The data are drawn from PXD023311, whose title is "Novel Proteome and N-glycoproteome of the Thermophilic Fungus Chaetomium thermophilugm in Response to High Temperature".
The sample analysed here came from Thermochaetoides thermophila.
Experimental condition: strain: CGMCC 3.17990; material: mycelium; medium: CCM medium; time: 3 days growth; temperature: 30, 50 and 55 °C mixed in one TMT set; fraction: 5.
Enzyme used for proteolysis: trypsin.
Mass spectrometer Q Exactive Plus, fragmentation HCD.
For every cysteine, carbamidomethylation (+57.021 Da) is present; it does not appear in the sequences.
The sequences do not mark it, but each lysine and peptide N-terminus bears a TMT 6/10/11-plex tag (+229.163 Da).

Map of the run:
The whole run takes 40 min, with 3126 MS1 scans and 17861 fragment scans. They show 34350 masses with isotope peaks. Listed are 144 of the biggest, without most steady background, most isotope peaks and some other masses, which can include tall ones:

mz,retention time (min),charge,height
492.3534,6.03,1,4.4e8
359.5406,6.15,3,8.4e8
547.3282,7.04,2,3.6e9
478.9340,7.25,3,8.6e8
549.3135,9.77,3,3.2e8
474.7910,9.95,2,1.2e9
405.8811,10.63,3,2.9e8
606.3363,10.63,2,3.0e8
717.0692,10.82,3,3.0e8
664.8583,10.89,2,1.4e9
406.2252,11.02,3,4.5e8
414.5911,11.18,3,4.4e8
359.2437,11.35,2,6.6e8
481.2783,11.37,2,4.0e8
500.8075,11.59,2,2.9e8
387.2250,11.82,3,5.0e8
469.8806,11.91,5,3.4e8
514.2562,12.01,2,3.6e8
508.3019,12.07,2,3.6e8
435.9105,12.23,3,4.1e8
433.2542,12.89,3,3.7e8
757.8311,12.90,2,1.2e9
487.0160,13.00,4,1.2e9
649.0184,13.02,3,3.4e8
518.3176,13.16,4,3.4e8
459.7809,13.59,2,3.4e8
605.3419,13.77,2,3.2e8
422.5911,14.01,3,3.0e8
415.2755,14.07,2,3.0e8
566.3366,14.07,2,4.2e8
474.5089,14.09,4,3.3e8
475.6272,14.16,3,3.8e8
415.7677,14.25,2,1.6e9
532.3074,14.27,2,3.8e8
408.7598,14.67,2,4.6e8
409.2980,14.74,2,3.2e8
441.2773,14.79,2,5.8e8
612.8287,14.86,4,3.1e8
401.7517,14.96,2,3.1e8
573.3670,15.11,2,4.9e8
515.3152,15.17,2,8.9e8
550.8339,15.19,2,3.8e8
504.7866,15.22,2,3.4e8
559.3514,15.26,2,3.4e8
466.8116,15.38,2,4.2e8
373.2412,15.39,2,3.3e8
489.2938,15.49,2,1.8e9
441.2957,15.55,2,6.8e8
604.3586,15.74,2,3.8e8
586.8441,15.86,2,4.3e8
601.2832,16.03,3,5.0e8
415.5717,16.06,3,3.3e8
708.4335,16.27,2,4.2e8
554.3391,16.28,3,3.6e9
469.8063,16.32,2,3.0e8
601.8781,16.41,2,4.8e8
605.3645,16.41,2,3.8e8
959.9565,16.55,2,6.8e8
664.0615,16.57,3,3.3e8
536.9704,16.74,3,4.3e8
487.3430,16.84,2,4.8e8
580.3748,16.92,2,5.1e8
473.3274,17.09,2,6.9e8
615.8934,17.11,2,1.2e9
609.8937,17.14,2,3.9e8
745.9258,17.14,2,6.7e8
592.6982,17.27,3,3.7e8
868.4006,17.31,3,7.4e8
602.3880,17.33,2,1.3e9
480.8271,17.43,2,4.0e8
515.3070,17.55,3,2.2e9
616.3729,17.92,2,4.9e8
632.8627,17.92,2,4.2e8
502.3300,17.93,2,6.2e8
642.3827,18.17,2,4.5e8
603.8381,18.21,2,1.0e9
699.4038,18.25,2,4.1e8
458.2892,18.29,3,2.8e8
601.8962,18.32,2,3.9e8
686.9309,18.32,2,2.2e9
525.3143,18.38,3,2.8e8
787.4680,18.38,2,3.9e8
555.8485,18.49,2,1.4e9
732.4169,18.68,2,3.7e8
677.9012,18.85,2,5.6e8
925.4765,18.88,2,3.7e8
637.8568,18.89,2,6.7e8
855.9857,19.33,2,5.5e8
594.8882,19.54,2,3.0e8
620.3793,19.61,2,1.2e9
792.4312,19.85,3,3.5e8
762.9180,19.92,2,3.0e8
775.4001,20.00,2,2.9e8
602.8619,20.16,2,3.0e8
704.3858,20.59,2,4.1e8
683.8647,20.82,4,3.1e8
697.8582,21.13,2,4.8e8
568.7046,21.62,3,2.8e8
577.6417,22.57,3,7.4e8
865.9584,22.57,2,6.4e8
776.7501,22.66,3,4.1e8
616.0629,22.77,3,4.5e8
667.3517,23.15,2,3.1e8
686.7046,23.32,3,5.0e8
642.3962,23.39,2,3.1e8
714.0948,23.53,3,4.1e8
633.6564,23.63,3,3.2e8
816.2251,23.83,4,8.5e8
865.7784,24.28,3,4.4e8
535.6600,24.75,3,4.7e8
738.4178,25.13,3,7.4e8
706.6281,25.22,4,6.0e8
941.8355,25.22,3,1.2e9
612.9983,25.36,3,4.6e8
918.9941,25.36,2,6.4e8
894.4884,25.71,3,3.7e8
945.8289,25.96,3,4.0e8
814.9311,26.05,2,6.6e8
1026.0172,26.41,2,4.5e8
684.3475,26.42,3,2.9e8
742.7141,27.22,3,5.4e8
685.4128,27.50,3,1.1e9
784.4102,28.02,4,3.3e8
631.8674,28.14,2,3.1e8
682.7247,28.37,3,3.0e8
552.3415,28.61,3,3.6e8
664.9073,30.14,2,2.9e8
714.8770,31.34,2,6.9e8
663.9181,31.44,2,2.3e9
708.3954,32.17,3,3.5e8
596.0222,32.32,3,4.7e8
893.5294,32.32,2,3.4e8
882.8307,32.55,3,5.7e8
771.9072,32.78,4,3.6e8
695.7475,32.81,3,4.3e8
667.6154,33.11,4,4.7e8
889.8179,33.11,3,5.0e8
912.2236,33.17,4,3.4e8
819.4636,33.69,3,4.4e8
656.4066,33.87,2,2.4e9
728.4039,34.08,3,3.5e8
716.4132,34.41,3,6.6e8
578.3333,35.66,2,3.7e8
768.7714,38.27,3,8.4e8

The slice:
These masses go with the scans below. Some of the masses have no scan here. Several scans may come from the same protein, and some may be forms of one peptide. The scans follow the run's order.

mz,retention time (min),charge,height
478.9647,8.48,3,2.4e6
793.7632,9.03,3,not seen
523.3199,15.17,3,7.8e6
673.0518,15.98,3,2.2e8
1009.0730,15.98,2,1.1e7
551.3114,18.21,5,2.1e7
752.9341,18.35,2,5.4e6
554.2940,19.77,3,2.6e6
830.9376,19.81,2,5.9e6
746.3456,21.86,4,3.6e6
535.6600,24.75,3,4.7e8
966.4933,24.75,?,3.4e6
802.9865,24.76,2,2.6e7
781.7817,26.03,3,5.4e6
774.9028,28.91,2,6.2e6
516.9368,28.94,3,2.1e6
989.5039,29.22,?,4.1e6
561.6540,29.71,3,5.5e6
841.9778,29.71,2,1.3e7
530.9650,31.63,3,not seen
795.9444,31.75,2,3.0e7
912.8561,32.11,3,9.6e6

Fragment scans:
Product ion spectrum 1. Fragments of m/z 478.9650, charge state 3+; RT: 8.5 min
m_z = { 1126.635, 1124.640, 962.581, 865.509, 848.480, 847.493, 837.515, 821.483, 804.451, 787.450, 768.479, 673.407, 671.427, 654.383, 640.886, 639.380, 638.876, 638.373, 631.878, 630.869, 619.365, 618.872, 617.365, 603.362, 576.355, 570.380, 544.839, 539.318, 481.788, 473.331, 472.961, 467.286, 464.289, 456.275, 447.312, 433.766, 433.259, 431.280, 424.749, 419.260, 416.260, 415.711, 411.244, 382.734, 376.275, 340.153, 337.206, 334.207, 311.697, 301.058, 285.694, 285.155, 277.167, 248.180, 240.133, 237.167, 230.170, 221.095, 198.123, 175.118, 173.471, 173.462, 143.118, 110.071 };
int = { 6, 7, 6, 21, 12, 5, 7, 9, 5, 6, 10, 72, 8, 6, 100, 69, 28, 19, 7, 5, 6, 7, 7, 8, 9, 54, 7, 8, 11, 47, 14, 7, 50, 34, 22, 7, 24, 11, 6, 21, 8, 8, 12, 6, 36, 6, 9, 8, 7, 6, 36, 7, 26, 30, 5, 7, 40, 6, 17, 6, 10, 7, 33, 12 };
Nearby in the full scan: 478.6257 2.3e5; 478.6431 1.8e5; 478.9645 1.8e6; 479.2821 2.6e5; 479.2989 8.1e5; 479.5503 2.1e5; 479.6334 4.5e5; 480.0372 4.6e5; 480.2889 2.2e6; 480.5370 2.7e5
Interpreted peaks:
| m/z | ion |
|---|---|
| 230.17 | intact tag |
| 237.17 | y2++ |
| 277.17 | b3-NH3++ |
| 285.69 | y3++ |
| 334.21 | b4++ |
| 376.28 | y1 |
| 382.73 | b5++ |
| 424.75 | b6-NH3++ |
| 433.26 | b6++ |
| 456.28 | b2-NH3 |
| 472.96 | precursor-H2O+++ |
| 473.33 | y2 |
| 481.79 | b7++ |
| 570.38 | y3 |
| 671.43 | y4 |
| 768.48 | y5 |
| 837.52 | a6 |
| 847.49 | b6-H2O |
| 848.48 | b6-NH3 |
| 865.51 | b6 |
Putative IDs:
1) SRPPPTPPK: 0.99

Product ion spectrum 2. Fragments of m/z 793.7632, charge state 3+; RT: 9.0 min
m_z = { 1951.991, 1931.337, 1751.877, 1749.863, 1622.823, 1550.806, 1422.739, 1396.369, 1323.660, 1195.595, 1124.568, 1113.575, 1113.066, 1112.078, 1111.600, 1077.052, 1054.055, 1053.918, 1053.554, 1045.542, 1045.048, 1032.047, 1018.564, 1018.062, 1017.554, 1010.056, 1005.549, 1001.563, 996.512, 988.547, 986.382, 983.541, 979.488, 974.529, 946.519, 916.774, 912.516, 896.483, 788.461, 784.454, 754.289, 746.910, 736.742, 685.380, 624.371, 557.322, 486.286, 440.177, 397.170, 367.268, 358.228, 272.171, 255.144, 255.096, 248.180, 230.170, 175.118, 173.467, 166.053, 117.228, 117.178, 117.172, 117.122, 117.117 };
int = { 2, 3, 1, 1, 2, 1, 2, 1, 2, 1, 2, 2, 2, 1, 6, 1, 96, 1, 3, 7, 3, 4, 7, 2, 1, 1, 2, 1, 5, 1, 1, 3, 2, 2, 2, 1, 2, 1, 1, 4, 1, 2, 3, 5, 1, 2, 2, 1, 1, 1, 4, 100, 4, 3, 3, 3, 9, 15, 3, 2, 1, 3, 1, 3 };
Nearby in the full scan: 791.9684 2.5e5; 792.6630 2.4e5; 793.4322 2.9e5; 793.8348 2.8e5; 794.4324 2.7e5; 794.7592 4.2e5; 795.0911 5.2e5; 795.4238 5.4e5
Interpreted peaks:
| m/z | ion |
|---|---|
| 175.12 | y1 |
| 230.17 | intact tag |
| 255.14 | y2-NH3 |
| 272.17 | y2 |
| 358.23 | b1 |
| 486.29 | b2 |
| 557.32 | b3 |
| 685.38 | b4 |
| 746.91 | b11++ |
| 784.45 | b5 |
| 896.48 | b14++ |
| 983.54 | b7 |
| 1045.05 | b17-H2O++ |
| 1045.54 | b17-NH3++ |
| 1054.06 | b17++ |
| 1111.60 | b8 |
Putative IDs:
1) QQAQVQAQPQRPTTVTDPR via the M+1 peak: 0.99

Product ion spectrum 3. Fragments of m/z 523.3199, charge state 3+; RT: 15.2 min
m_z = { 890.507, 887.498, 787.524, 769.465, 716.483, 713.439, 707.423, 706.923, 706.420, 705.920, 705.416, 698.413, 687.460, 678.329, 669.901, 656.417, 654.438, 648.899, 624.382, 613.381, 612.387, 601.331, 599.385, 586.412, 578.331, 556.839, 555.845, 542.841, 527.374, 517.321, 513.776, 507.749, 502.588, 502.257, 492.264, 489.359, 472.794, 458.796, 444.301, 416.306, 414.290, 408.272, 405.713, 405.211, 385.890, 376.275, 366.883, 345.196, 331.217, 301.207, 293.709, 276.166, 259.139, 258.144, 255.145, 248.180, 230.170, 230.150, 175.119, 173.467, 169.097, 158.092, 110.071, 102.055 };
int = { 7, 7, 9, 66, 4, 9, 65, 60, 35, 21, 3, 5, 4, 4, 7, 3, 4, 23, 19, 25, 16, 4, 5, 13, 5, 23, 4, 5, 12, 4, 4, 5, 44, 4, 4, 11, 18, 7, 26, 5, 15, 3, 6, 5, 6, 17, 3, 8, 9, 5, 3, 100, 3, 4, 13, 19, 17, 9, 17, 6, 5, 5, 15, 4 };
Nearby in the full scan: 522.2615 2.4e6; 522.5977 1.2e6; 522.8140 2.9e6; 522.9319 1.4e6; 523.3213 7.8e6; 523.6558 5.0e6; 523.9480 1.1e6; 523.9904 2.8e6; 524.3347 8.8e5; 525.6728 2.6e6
Interpreted peaks:
| m/z | ion |
|---|---|
| 102.06 | imm(E) |
| 158.09 | y1-NH3 |
| 175.12 | y1 |
| 230.17 | intact tag |
| 255.15 | y2-NH3 |
| 345.20 | b1 |
| 408.27 | b3++ |
| 472.79 | b4++ |
| 517.32 | precursor-H2O+++ |
| 555.85 | y8++ |
| 556.84 | b6++ |
| 612.39 | y9++ |
| 613.38 | b7++ |
| 624.38 | y6 |
| 648.90 | b8++ |
Putative IDs:
1) DIKEPALAPR: 0.90

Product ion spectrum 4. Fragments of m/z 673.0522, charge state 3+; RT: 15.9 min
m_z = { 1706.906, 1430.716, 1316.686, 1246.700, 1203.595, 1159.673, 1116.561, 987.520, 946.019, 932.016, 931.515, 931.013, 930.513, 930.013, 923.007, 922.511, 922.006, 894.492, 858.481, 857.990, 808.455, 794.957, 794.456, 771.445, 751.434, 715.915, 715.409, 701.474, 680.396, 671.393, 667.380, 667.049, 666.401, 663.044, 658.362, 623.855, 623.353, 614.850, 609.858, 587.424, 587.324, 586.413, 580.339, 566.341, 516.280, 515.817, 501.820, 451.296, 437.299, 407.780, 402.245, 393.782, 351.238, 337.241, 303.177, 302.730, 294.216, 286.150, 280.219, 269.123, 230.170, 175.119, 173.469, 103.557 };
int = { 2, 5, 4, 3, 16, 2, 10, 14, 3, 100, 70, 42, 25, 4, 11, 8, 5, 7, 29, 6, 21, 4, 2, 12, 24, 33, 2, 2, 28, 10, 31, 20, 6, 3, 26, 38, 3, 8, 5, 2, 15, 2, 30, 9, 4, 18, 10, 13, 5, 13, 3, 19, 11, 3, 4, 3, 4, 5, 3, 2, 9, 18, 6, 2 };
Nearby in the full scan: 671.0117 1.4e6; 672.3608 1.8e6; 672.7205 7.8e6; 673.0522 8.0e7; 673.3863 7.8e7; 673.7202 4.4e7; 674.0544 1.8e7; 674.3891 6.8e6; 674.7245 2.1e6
Interpreted peaks:
| m/z | ion |
|---|---|
| 175.12 | y1 |
| 230.17 | intact tag |
| 286.15 | y2-NH3 |
| 294.22 | b1++ |
| 303.18 | y2 |
| 351.24 | b2++ |
| 402.25 | y3 |
| 407.78 | b3++ |
| 451.30 | b4++ |
| 515.82 | b5++ |
| 580.34 | b6++ |
| 587.32 | y5 |
| 587.42 | b1 |
| 614.85 | b7-H2O++ |
| 623.86 | b7++ |
| 658.36 | y6 |
| 667.05 | precursor-H2O+++ |
| 667.38 | precursor-NH3+++ |
| 671.39 | b8-H2O++ |
| 680.40 | b8++ |
| 701.47 | b2 |
| 715.92 | b9++ |
| 751.43 | b10++ |
| 771.45 | y7 |
| 808.46 | b11++ |
| 857.99 | b12++ |
| 858.48 | y8 |
| 987.52 | y9 |
| 1116.56 | y10 |
| 1159.67 | b6 |
| 1203.60 | y11 |
| 1246.70 | b7 |
| 1316.69 | y12 |
| 1430.72 | y13 |
Putative IDs:
1) KNLSEESLAANVQR: 0.99

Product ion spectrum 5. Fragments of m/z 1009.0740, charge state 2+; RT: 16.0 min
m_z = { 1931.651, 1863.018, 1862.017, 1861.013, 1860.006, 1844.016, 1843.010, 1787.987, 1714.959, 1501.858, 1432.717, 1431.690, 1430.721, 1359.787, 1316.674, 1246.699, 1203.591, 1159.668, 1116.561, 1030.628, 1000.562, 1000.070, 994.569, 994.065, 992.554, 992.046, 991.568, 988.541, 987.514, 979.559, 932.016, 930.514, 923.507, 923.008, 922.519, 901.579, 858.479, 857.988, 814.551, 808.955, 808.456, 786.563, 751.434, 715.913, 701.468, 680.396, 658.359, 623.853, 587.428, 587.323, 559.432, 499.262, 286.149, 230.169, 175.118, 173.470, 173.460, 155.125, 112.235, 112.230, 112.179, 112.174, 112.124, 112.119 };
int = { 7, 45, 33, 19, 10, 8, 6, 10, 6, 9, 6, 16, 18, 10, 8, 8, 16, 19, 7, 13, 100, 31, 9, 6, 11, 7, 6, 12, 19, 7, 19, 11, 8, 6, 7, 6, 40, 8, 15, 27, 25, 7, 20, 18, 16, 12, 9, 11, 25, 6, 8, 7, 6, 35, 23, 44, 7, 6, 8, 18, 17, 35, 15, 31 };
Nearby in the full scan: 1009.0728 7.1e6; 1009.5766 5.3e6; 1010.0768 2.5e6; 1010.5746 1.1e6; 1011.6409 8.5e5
The same neutral mass as scan 4, in a different charge state and at about the same time. The peaks in common include scan 4's y5, y6, y8, y9, y10, y11, y12 and y13.
Interpreted peaks:
| m/z | ion |
|---|---|
| 175.12 | y1 |
| 230.17 | intact tag |
| 286.15 | y2-NH3 |
| 499.26 | y4-NH3 |
| 559.43 | a1 |
| 587.32 | y5 |
| 587.43 | b1 |
| 623.85 | b7++ |
| 658.36 | y6 |
| 680.40 | b8++ |
| 701.47 | b2 |
| 715.91 | b9++ |
| 751.43 | b10++ |
| 786.56 | a3 |
| 808.46 | b11++ |
| 808.96 | b11++ iso1 |
| 814.55 | b3 |
| 857.99 | b12++ |
| 858.48 | y8 |
| 901.58 | b4 |
| 987.51 | y9 |
| 1000.07 | precursor-H2O++ |
| 1000.56 | precursor-NH3++ |
| 1030.63 | b5 |
| 1116.56 | y10 |
| 1159.67 | b6 |
| 1203.59 | y11 |
| 1246.70 | b7 |
| 1316.67 | y12 |
| 1359.79 | b8 |
| 1430.72 | y13 |
| 1501.86 | b10 |
| 1714.96 | b12 |
| 1843.01 | b13 |
| 1844.02 | b13 iso1 |
Putative IDs:
1) KNLSEESLAANVQR: 0.99

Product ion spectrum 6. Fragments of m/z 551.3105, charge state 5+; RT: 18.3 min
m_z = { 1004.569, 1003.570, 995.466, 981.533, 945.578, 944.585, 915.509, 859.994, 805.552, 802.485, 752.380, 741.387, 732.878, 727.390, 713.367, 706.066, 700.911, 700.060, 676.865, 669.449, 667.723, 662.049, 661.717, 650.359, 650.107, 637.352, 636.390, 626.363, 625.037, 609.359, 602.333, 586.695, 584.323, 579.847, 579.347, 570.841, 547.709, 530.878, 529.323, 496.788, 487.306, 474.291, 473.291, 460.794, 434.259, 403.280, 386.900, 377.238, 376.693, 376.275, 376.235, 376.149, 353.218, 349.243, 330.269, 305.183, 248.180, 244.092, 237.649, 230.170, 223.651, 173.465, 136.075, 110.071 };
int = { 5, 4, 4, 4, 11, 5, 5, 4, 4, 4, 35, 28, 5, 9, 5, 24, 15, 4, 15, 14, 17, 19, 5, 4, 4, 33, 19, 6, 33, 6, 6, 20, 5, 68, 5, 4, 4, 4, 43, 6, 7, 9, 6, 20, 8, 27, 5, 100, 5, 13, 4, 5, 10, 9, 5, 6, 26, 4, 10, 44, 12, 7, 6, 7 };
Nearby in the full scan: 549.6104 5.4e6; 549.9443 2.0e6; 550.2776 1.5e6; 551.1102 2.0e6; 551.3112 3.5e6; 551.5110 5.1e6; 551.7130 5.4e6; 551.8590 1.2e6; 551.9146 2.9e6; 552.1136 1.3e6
Interpreted peaks: -
Putative IDs: no reliable match

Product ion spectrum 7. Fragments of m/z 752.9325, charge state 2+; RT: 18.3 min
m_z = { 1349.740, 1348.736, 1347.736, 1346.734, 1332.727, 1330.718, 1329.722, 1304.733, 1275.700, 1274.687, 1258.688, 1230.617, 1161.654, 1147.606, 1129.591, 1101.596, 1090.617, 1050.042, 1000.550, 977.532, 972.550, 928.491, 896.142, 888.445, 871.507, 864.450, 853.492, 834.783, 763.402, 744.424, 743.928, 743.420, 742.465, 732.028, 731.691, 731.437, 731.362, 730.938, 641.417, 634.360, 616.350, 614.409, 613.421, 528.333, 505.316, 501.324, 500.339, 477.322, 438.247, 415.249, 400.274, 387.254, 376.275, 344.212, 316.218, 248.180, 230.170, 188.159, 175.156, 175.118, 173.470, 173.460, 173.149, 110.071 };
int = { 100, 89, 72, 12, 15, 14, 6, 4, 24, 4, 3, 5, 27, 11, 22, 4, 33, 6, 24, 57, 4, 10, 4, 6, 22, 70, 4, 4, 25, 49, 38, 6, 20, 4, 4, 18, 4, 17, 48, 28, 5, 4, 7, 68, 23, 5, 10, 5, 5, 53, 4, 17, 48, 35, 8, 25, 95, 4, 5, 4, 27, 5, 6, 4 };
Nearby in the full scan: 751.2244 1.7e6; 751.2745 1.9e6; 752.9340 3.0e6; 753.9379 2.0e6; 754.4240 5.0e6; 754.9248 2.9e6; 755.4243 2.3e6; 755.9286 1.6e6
Interpreted peaks:
| m/z | ion |
|---|---|
| 230.17 | intact tag |
| 316.22 | a1 |
| 344.21 | b1 |
| 376.28 | y1 |
| 387.25 | a2 |
| 415.25 | b2 |
| 500.34 | a3 |
| 505.32 | y2 |
| 528.33 | b3 |
| 613.42 | a4 |
| 616.35 | y3-H2O |
| 634.36 | y3 |
| 641.42 | b4 |
| 742.47 | b5 |
| 743.93 | precursor-H2O++ |
| 744.42 | precursor-NH3++ |
| 763.40 | y4 |
| 853.49 | b6-H2O |
| 864.45 | y5 |
| 871.51 | b6 |
| 972.55 | a7 |
| 977.53 | y6 |
| 1000.55 | b7 |
| 1090.62 | y7 |
| 1101.60 | a8 |
| 1129.59 | b8 |
| 1161.65 | y8 |
Putative IDs:
1) NALLTEEEK: 0.99

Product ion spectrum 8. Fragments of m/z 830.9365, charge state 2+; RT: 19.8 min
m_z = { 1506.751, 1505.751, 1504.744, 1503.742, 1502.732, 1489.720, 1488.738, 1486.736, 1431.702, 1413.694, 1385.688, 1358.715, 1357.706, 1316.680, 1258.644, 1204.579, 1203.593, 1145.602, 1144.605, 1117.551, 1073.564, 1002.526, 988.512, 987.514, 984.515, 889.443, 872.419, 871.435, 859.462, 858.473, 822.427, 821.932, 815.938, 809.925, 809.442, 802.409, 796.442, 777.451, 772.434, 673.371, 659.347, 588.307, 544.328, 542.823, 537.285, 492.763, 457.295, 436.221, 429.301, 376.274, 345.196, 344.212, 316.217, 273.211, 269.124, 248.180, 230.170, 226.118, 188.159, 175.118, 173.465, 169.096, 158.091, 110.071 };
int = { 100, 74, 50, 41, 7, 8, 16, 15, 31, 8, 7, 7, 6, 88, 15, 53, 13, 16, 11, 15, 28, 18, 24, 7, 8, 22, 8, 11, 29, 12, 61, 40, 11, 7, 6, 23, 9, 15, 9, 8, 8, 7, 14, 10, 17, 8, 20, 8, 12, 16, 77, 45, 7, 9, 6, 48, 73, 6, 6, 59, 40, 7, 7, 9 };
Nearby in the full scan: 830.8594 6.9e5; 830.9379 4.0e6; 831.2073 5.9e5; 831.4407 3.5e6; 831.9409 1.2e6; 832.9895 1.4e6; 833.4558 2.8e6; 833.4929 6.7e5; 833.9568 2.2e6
Interpreted peaks:
| m/z | ion |
|---|---|
| 158.09 | y1-NH3 |
| 175.12 | y1 |
| 230.17 | intact tag |
| 316.22 | a1 |
| 344.21 | b1 |
| 429.30 | a2 |
| 457.30 | b2 |
| 544.33 | b3 |
| 588.31 | y5 |
| 659.35 | y6 |
| 673.37 | b4 |
| 772.43 | y7 |
| 802.41 | b5 |
| 821.93 | precursor-H2O++ |
| 822.43 | precursor-NH3++ |
| 859.46 | y8 |
| 871.44 | b6-H2O |
| 872.42 | b6-NH3 |
| 889.44 | b6 |
| 984.52 | b7-H2O |
| 988.51 | y9 |
| 1002.53 | b7 |
| 1073.56 | b8 |
| 1117.55 | y10 |
| 1144.61 | b9 |
| 1204.58 | y11 |
| 1258.64 | b10 |
| 1357.71 | b11 |
| 1358.72 | b11 iso1 |
Putative IDs:
1) NLSEESLAANVQ[Deamidated]R: 0.98

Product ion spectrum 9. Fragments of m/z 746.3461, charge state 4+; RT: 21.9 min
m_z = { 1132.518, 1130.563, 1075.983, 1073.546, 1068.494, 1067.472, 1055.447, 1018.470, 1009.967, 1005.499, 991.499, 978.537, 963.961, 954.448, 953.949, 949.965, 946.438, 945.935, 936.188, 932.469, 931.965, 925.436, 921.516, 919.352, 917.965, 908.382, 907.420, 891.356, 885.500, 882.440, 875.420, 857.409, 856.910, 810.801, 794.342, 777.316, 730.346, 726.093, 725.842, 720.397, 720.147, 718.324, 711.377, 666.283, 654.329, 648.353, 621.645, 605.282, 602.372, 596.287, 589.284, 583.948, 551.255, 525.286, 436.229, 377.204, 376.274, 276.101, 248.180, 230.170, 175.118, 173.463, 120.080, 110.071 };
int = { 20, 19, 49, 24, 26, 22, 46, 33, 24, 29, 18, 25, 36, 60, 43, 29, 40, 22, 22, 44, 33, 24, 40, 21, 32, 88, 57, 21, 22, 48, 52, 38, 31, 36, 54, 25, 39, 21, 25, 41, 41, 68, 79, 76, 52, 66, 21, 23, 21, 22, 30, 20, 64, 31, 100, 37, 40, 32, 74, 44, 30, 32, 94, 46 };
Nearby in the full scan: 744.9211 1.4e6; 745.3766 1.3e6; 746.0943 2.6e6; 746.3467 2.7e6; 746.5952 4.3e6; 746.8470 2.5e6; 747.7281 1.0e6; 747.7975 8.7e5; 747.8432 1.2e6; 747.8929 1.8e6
Interpreted peaks:
| m/z | ion |
|---|---|
| 110.07 | imm(H) |
| 120.08 | imm(F) |
| 175.12 | y1 |
| 230.17 | intact tag |
| 377.20 | b1 |
| 436.23 | y4 |
| 525.29 | b3-CH4SO |
| 551.26 | y5 |
| 589.28 | b3 |
| 605.28 | b14+++ |
| 654.33 | b4-CH4SO |
| 666.28 | y6 |
| 718.32 | b4 |
| 777.32 | y7-NH3 |
| 794.34 | y7 |
| 856.91 | y15++ |
| 857.41 | y15++ iso1 |
| 882.44 | b6-CH4SO |
| 891.36 | y8-NH3 |
| 907.42 | b14++ |
| 908.38 | y8 |
| 925.44 | y16++ |
| 946.44 | b6 |
| 953.95 | y17++ |
| 954.45 | y17++ iso1 |
| 963.96 | b15++ |
| 1018.47 | y18++ |
| 1055.45 | y9 |
| 1067.47 | y19-NH3++ |
| 1075.98 | y19++ |
Putative IDs:
1) M[Oxidation]PDELDEGHSRPGFIFNQDDGGFR via the M+1 peak: 0.99

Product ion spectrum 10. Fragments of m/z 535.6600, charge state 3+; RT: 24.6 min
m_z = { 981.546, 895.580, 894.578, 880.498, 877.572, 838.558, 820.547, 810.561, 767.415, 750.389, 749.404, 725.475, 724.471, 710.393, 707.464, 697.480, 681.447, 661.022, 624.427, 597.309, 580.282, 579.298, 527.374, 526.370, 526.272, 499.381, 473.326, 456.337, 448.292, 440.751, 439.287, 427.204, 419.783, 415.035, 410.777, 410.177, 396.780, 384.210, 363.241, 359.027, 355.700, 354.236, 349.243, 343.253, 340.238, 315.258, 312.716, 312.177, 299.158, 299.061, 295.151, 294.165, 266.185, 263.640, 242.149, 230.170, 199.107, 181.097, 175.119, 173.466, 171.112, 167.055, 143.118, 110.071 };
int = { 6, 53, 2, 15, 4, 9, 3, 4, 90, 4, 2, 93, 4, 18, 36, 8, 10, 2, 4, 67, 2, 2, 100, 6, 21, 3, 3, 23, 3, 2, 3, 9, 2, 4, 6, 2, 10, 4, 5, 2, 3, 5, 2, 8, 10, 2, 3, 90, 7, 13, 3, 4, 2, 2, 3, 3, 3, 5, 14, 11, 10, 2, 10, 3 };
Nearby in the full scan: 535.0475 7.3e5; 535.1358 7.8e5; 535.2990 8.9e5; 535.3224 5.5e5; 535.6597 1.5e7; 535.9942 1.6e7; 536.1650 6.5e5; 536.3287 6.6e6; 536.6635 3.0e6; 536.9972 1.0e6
Interpreted peaks:
| m/z | ion |
|---|---|
| 110.07 | imm(H) |
| 143.12 | internal IG-CO |
| 171.11 | internal IG |
| 175.12 | y1 |
| 181.10 | internal PT-H2O |
| 199.11 | internal PT |
| 230.17 | intact tag |
| 242.15 | internal GIA |
| 263.64 | y4++ |
| 294.17 | y2-H2O |
| 295.15 | y2-NH3 |
| 299.16 | y5++ |
| 312.18 | y2 |
| 315.26 | a1 |
| 343.25 | b1 |
| 355.70 | y6++ |
| 384.21 | y7++ |
| 410.18 | y3-NH3 |
| 427.20 | y3 |
| 440.75 | y8++ |
| 456.34 | b2 |
| 499.38 | a3 |
| 526.27 | y4 |
| 527.37 | b3 |
| 579.30 | y5-H2O |
| 580.28 | y5-NH3 |
| 597.31 | y5 |
| 624.43 | b4 |
| 697.48 | a5 |
| 707.46 | b5-H2O |
| 710.39 | y6 |
| 725.48 | b5 |
| 749.40 | y7-H2O |
| 750.39 | y7-NH3 |
| 767.42 | y7 |
| 810.56 | a6 |
| 820.55 | b6-H2O |
| 838.56 | b6 |
| 877.57 | b7-H2O |
| 880.50 | y8 |
| 895.58 | b7 |
| 981.55 | y9 |
Putative IDs:
1) LLAPTIGIAVDHR: 0.99

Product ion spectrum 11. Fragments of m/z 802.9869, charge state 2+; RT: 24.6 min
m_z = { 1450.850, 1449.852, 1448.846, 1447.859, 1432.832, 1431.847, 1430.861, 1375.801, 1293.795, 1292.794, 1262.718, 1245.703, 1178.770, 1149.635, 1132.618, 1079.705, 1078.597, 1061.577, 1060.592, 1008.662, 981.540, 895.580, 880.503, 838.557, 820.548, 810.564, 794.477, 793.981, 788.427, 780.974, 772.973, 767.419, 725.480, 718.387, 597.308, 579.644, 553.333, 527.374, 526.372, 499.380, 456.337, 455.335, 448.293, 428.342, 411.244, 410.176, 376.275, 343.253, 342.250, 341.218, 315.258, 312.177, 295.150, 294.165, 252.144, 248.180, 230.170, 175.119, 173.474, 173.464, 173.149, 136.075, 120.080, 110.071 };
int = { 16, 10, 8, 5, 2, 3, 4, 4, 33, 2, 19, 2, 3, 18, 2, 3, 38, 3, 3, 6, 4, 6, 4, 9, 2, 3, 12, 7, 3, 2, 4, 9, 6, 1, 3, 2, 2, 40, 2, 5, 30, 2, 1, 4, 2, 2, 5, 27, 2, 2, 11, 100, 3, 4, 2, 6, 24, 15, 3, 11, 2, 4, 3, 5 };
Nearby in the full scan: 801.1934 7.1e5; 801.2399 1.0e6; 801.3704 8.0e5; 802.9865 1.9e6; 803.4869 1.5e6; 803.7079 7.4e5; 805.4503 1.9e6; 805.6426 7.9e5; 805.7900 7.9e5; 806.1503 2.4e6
Same neutral mass as scan 10, at another charge and at about the same time. Recurring here: scan 10's b6, b7, y1, y2, y5, y7, y8 and y9.
Interpreted peaks:
| m/z | ion |
|---|---|
| 110.07 | imm(H) |
| 175.12 | y1 |
| 230.17 | intact tag |
| 294.17 | y2-H2O |
| 295.15 | y2-NH3 |
| 312.18 | y2 |
| 315.26 | a1 |
| 341.22 | internal GIAV |
| 343.25 | b1 |
| 410.18 | y3-NH3 |
| 428.34 | a2 |
| 456.34 | b2 |
| 499.38 | a3 |
| 527.37 | b3 |
| 553.33 | internal PTIGIA |
| 597.31 | y5 |
| 725.48 | b5 |
| 767.42 | y7 |
| 793.98 | precursor-H2O++ |
| 794.48 | precursor-NH3++ |
| 810.56 | a6 |
| 820.55 | b6-H2O |
| 838.56 | b6 |
| 880.50 | y8 |
| 895.58 | b7 |
| 981.54 | y9 |
| 1008.66 | b8 |
| 1060.59 | y10-H2O |
| 1061.58 | y10-NH3 |
| 1078.60 | y10 |
| 1079.71 | b9 |
| 1132.62 | y11-NH3 |
| 1149.64 | y11 |
| 1178.77 | b10 |
| 1245.70 | y12-NH3 |
| 1262.72 | y12 |
| 1293.80 | b11 |
| 1430.86 | b12 |
Putative IDs:
1) LLAPTIGIAVDHR: 0.99

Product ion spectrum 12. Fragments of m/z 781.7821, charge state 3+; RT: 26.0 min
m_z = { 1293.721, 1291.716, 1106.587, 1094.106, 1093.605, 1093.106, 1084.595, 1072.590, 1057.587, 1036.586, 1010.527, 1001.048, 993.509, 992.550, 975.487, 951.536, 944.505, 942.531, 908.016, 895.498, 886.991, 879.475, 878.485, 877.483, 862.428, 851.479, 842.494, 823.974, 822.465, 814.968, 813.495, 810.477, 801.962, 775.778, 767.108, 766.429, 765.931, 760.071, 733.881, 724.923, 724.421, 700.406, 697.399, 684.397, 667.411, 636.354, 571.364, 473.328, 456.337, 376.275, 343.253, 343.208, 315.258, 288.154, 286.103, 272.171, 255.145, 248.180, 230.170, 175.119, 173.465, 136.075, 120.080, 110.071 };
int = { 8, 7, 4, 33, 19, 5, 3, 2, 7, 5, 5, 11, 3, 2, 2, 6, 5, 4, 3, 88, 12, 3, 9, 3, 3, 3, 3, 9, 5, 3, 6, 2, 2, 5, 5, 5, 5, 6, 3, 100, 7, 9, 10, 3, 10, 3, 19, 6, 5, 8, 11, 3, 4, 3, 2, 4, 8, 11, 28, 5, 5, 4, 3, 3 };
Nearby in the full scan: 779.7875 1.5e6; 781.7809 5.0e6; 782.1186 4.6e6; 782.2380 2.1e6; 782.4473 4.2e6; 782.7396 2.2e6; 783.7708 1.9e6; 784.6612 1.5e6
Interpreted peaks:
| m/z | ion |
|---|---|
| 136.08 | imm(Y) |
| 175.12 | y1 |
| 230.17 | intact tag |
| 255.15 | y2-NH3 |
| 272.17 | y2 |
| 315.26 | a1 |
| 343.21 | y3 |
| 343.25 | b1 |
| 456.34 | b2 |
| 571.36 | b3 |
| 636.35 | internal YKD |
| 667.41 | b7++ |
| 684.40 | y11++ |
| 697.40 | y7 |
| 700.41 | b4 |
| 724.92 | b8++ |
| 765.93 | y12++ |
| 766.43 | y12++ iso1 |
| 775.78 | precursor-H2O+++ |
| 813.50 | b5 |
| 814.97 | b10-H2O++ |
| 822.47 | y13++ |
| 823.97 | b10++ |
| 877.48 | y9-H2O |
| 886.99 | y14++ |
| 895.50 | y9 |
| 908.02 | b12++ |
| 942.53 | b13-H2O++ |
| 944.51 | y15++ |
| 951.54 | b13++ |
| 992.55 | b14-NH3++ |
| 1001.05 | y16++ |
| 1010.53 | y10 |
| 1036.59 | b15++ |
Putative IDs:
1) LLDEIYKDPTPASVAPR: 0.99

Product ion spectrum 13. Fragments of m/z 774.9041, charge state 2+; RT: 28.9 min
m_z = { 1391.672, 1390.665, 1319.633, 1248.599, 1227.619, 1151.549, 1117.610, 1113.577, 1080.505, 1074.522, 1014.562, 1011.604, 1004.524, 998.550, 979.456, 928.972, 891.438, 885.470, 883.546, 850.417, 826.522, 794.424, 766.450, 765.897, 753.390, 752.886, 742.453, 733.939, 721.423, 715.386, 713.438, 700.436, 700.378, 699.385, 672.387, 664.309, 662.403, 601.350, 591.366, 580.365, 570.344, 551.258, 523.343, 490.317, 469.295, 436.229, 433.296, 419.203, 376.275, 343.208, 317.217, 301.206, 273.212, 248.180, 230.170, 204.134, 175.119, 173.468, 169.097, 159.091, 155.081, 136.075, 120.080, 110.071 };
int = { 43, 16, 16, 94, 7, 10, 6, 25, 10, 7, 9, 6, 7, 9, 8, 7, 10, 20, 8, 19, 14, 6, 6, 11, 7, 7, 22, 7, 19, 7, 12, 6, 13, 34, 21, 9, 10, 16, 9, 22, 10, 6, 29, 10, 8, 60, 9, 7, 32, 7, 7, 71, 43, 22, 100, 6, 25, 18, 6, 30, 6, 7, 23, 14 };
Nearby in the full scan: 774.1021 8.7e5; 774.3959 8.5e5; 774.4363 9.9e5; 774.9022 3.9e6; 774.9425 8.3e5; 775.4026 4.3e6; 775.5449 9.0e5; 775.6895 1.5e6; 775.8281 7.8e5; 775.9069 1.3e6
Interpreted peaks:
| m/z | ion |
|---|---|
| 120.08 | imm(F) |
| 159.09 | imm(W) |
| 169.10 | internal PA |
| 175.12 | y1 |
| 230.17 | intact tag |
| 273.21 | a1 |
| 301.21 | b1 |
| 419.20 | y3-NH3 |
| 436.23 | y3 |
| 469.30 | b3 |
| 551.26 | y4 |
| 570.34 | b4 |
| 699.39 | b5 |
| 765.90 | precursor-H2O++ |
| 850.42 | y6 |
| 885.47 | b6 |
| 979.46 | y7 |
| 998.55 | b7 |
| 1080.51 | y8 |
| 1113.58 | b8 |
| 1151.55 | y9 |
| 1227.62 | b9 |
| 1248.60 | y10 |
Putative IDs:
1) APATEWIDNFR: 0.99

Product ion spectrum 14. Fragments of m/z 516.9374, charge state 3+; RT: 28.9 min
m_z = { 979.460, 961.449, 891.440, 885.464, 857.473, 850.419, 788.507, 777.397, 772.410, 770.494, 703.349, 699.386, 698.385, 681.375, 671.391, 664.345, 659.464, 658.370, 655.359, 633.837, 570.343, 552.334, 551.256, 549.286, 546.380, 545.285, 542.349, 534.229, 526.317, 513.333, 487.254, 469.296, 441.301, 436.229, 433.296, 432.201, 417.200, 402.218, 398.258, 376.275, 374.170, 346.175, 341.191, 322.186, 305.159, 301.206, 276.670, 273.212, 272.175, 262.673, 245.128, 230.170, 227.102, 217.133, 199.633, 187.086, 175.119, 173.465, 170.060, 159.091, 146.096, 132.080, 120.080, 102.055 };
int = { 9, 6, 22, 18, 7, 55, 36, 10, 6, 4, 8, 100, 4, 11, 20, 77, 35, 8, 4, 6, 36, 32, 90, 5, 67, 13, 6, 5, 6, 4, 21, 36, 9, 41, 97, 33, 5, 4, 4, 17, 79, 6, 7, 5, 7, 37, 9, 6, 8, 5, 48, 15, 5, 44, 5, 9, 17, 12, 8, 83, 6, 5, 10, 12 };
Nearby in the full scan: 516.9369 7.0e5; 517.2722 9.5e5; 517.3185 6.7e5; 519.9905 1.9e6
Same neutral mass as scan 13, in a different charge state and at about the same time. The peaks in common include that scan's b4, b5, b6, y1, y3, y4, y6 and y7.
Interpreted peaks:
| m/z | ion |
|---|---|
| 102.06 | imm(E) |
| 120.08 | imm(F) |
| 159.09 | imm(W) |
| 175.12 | y1 |
| 230.17 | intact tag |
| 273.21 | a1 |
| 301.21 | b1 |
| 305.16 | y2-NH3 |
| 322.19 | y2 |
| 398.26 | b2 |
| 417.20 | y6-NH3++ |
| 436.23 | y3 |
| 441.30 | a3 |
| 469.30 | b3 |
| 534.23 | y4-NH3 |
| 542.35 | a4 |
| 551.26 | y4 |
| 552.33 | b4-H2O |
| 570.34 | b4 |
| 664.35 | y5 |
| 671.39 | a5 |
| 681.38 | b5-H2O |
| 699.39 | b5 |
| 850.42 | y6 |
| 857.47 | a6 |
| 885.46 | b6 |
| 961.45 | y7-H2O |
| 979.46 | y7 |
Putative IDs:
1) APATEWIDNFR: 0.99

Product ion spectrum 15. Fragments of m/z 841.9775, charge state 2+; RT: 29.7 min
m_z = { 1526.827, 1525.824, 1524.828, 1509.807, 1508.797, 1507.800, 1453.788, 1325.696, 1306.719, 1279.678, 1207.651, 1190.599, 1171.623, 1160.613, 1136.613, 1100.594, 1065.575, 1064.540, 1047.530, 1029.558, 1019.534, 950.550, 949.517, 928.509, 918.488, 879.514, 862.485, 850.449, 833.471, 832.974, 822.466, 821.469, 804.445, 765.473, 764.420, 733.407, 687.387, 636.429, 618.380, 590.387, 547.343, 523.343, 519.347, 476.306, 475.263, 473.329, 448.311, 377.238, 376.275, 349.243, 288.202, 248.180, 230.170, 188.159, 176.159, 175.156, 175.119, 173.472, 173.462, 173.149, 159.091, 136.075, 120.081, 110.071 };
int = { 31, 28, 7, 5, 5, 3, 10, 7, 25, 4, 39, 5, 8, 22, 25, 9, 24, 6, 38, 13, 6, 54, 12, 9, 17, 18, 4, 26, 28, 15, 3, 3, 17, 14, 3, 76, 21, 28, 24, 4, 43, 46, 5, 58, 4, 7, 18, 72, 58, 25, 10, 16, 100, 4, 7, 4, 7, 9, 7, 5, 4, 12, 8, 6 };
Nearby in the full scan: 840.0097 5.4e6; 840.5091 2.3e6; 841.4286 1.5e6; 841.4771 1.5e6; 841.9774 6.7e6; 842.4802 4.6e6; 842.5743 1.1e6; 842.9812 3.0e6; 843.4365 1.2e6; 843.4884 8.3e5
Interpreted peaks:
| m/z | ion |
|---|---|
| 120.08 | imm(F) |
| 230.17 | intact tag |
| 349.24 | a1 |
| 376.28 | y1 |
| 377.24 | b1 |
| 448.31 | a2 |
| 476.31 | b2 |
| 519.35 | a3 |
| 523.34 | y2 |
| 547.34 | b3 |
| 590.39 | a4 |
| 618.38 | b4 |
| 636.43 | y3 |
| 733.41 | b5 |
| 765.47 | y4 |
| 804.45 | b6 |
| 832.97 | precursor-H2O++ |
| 833.47 | precursor-NH3++ |
| 862.49 | y5-NH3 |
| 879.51 | y5 |
| 918.49 | b7 |
| 950.55 | y6 |
| 1019.53 | a8 |
| 1047.53 | b8 |
| 1065.58 | y7 |
| 1136.61 | y8 |
| 1160.61 | b9 |
| 1207.65 | y9 |
| 1306.72 | y10 |
Putative IDs:
1) FVAADANELFK: 0.99

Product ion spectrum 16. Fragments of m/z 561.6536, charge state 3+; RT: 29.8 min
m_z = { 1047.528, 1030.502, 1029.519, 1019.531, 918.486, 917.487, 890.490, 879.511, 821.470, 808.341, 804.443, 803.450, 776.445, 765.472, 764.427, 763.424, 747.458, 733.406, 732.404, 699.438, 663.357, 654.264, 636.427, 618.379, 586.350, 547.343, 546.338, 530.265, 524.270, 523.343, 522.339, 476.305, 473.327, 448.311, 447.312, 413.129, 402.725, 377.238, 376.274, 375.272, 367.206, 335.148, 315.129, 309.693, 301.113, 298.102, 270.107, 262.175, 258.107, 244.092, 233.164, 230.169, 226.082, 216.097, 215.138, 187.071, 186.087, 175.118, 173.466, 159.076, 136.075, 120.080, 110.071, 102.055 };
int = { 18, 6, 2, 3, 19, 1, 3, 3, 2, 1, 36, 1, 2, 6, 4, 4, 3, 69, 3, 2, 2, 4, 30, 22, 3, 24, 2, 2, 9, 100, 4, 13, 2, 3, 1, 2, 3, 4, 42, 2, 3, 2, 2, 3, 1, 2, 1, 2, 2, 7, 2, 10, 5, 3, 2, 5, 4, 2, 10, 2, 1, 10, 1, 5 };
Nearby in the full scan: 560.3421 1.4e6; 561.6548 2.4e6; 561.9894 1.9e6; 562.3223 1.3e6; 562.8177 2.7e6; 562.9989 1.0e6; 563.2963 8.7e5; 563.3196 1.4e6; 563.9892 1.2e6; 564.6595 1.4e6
Same neutral mass as scan 15, in a different charge state and at about the same time. The peaks in common include scan 15's b6, b7, b8, y1, y2, y3, y4 and y5.
Interpreted peaks:
| m/z | ion |
|---|---|
| 102.06 | imm(E) |
| 120.08 | imm(F) |
| 159.08 | internal AD-CO |
| 186.09 | internal AN |
| 187.07 | internal AD |
| 216.10 | internal NE-CO |
| 226.08 | internal NE-H2O |
| 230.17 | intact tag |
| 244.09 | internal NE |
| 258.11 | internal AAD |
| 262.18 | y2++ |
| 301.11 | internal DAN |
| 315.13 | internal ANE |
| 376.27 | y1 |
| 377.24 | b1 |
| 448.31 | a2 |
| 476.31 | b2 |
| 523.34 | y2 |
| 547.34 | b3 |
| 618.38 | b4 |
| 636.43 | y3 |
| 733.41 | b5 |
| 747.46 | y4-H2O |
| 765.47 | y4 |
| 776.45 | a6 |
| 804.44 | b6 |
| 879.51 | y5 |
| 890.49 | a7 |
| 918.49 | b7 |
| 1019.53 | a8 |
| 1029.52 | b8-H2O |
| 1030.50 | b8-NH3 |
| 1047.53 | b8 |
Putative IDs:
1) FVAADANELFK: 0.99

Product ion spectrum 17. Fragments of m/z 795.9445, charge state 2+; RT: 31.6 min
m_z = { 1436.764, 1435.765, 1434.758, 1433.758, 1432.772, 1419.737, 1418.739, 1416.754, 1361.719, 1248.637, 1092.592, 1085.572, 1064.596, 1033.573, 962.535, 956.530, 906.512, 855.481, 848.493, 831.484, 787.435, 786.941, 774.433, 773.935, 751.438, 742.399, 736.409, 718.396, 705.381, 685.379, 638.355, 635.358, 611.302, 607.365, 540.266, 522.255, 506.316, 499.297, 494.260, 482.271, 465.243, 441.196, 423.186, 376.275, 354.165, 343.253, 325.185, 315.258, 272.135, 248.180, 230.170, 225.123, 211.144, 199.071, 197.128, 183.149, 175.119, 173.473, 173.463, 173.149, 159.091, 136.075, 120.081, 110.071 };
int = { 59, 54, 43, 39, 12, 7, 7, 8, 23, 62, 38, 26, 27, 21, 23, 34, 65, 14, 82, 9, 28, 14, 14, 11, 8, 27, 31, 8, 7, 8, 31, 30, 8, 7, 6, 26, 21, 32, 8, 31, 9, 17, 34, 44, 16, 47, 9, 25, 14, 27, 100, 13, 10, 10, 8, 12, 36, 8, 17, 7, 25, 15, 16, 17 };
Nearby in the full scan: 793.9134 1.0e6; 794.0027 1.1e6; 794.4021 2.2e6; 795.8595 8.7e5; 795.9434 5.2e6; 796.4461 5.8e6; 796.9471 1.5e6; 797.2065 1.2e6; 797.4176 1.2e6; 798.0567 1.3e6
Interpreted peaks:
| m/z | ion |
|---|---|
| 136.08 | imm(Y) |
| 159.09 | imm(W) |
| 175.12 | y1 |
| 183.15 | internal PL-CO |
| 211.14 | internal PL |
| 230.17 | intact tag |
| 272.14 | y2-NH3 |
| 315.26 | a1 |
| 325.19 | internal PLN |
| 343.25 | b1 |
| 482.27 | y4-NH3 |
| 499.30 | y4 |
| 506.32 | b2 |
| 607.37 | a3 |
| 635.36 | b3 |
| 685.38 | y5 |
| 718.40 | b4-H2O |
| 736.41 | b4 |
| 742.40 | y6 |
| 786.94 | precursor-H2O++ |
| 787.44 | precursor-NH3++ |
| 831.48 | b5-H2O |
| 855.48 | y7 |
| 906.51 | b6 |
| 956.53 | y8 |
| 1064.60 | a7 |
| 1085.57 | y9 |
| 1092.59 | b7 |
| 1248.64 | y10 |
Putative IDs:
1) LYETIGWPLNR: 0.99

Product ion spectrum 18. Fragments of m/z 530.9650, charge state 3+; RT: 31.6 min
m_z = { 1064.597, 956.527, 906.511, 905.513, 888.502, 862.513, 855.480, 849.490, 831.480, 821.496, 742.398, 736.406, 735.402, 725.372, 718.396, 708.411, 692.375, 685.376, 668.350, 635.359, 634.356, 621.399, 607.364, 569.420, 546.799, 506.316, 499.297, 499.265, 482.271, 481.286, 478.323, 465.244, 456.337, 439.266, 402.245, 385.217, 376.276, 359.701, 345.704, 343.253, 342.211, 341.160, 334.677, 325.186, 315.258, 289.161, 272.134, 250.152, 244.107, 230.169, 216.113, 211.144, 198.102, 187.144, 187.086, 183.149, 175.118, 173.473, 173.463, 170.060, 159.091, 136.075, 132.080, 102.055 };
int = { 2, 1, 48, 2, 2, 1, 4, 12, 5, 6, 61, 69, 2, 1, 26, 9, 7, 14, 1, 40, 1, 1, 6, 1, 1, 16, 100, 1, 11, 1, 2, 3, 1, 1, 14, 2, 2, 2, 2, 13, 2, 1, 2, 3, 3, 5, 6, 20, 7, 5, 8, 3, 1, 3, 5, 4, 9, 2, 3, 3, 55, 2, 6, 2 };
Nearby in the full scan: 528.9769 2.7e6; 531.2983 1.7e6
Same neutral mass as scan 17, at another charge and at about the same time. Recurring here: scan 17's b4, b6, y1, y4, y5, y6, y7 and y8.
Interpreted peaks:
| m/z | ion |
|---|---|
| 102.06 | imm(E) |
| 136.08 | imm(Y) |
| 159.09 | imm(W) |
| 175.12 | y1 |
| 183.15 | internal PL-CO |
| 211.14 | internal PL |
| 216.11 | internal GW-CO |
| 230.17 | intact tag |
| 244.11 | internal GW |
| 250.15 | y4++ |
| 272.13 | y2-NH3 |
| 289.16 | y2 |
| 315.26 | a1 |
| 325.19 | internal PLN |
| 334.68 | y5-NH3++ |
| 341.16 | internal GWP |
| 343.25 | b1 |
| 385.22 | y3-NH3 |
| 402.25 | y3 |
| 478.32 | a2 |
| 481.29 | y4-H2O |
| 482.27 | y4-NH3 |
| 499.30 | y4 |
| 506.32 | b2 |
| 607.36 | a3 |
| 635.36 | b3 |
| 668.35 | y5-NH3 |
| 685.38 | y5 |
| 708.41 | a4 |
| 718.40 | b4-H2O |
| 725.37 | y6-NH3 |
| 736.41 | b4 |
| 742.40 | y6 |
| 821.50 | a5 |
| 831.48 | b5-H2O |
| 849.49 | b5 |
| 855.48 | y7 |
| 888.50 | b6-H2O |
| 906.51 | b6 |
| 956.53 | y8 |
Putative IDs:
1) LYETIGWPLNR: 0.99

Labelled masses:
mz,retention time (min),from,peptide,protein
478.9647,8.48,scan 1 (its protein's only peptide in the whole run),SRPPPTPPK,1-phosphatidylinositol-4-phosphate 5-kinase (G0S2C1) (rests on one peptide)
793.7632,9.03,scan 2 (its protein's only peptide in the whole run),QQAQVQAQPQRPTTVTDPR via the M+1 peak,F-box domain-containing protein (G0SGR3) (rests on one peptide)
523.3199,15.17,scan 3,DIKEPALAPR,Ubiquitin carboxyl-terminal hydrolase-like protein (G0S6J3)
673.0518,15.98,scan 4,KNLSEESLAANVQR,60S ribosomal protein L13 (G0S992)
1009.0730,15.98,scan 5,KNLSEESLAANVQR,60S ribosomal protein L13 (G0S992)
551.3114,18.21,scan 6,unassigned,-
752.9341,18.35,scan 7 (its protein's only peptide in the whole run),NALLTEEEK,5'-3' exoribonuclease 1 (G0S7R0) (rests on one peptide)
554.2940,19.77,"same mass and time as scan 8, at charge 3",NLSEESLAANVQ[Deamidated]R,60S ribosomal protein L13 (G0S992)
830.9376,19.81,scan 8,NLSEESLAANVQ[Deamidated]R,60S ribosomal protein L13 (G0S992)
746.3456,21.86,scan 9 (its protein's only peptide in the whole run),M[Oxidation]PDELDEGHSRPGFIFNQDDGGFR via the M+1 peak,1-phosphatidylinositol-4-phosphate 5-kinase (G0S2C1) (rests on one peptide)
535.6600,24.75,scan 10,LLAPTIGIAVDHR,60S ribosomal protein L13 (G0S992)
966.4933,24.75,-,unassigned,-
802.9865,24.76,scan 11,LLAPTIGIAVDHR,60S ribosomal protein L13 (G0S992)
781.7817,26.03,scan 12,LLDEIYKDPTPASVAPR,Ubiquitin carboxyl-terminal hydrolase-like protein (G0S6J3)
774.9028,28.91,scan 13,APATEWIDNFR,tRNA (uracil(54)-C(5))-methyltransferase (G0S239)
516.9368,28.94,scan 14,APATEWIDNFR,tRNA (uracil(54)-C(5))-methyltransferase (G0S239)
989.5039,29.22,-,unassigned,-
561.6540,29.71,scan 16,FVAADANELFK,tRNA (uracil(54)-C(5))-methyltransferase (G0S239)
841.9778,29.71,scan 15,FVAADANELFK,tRNA (uracil(54)-C(5))-methyltransferase (G0S239)
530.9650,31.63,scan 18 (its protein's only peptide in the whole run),LYETIGWPLNR,Eukaryotic translation initiation factor 2 subunit alpha (G0S597) (rests on one peptide)
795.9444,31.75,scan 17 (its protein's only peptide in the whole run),LYETIGWPLNR,Eukaryotic translation initiation factor 2 subunit alpha (G0S597) (rests on one peptide)
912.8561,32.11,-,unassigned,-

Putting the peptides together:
- Scans 1 and 9: 2 peptides of 1-phosphatidylinositol-4-phosphate 5-kinase (CTHT_0016710, G0S2C1, Chaetomium thermophilum). These scans cover residues 653-676 and 880-888 of its 956 residues.
- Scans 3 and 12: 2 peptides of Ubiquitin carboxyl-terminal hydrolase-like protein (CTHT_0026420, G0S6J3, Chaetomium thermophilum). These scans cover residues 539-548 and 1818-1834 of its 2887 residues.
- Scans 4, 5, 8, 10 and 11: 3 peptides of 60S ribosomal protein L13 (CTHT_0045000, G0S992, Chaetomium thermophilum). These scans cover residues 88-100 and 102-115 of its 213 residues.
- Scans 13, 14, 15 and 16: 2 peptides of tRNA (uracil(54)-C(5))-methyltransferase (CTHT_0015880, G0S239, Chaetomium thermophilum). These scans cover residues 339-349 and 441-451 of its 544 residues.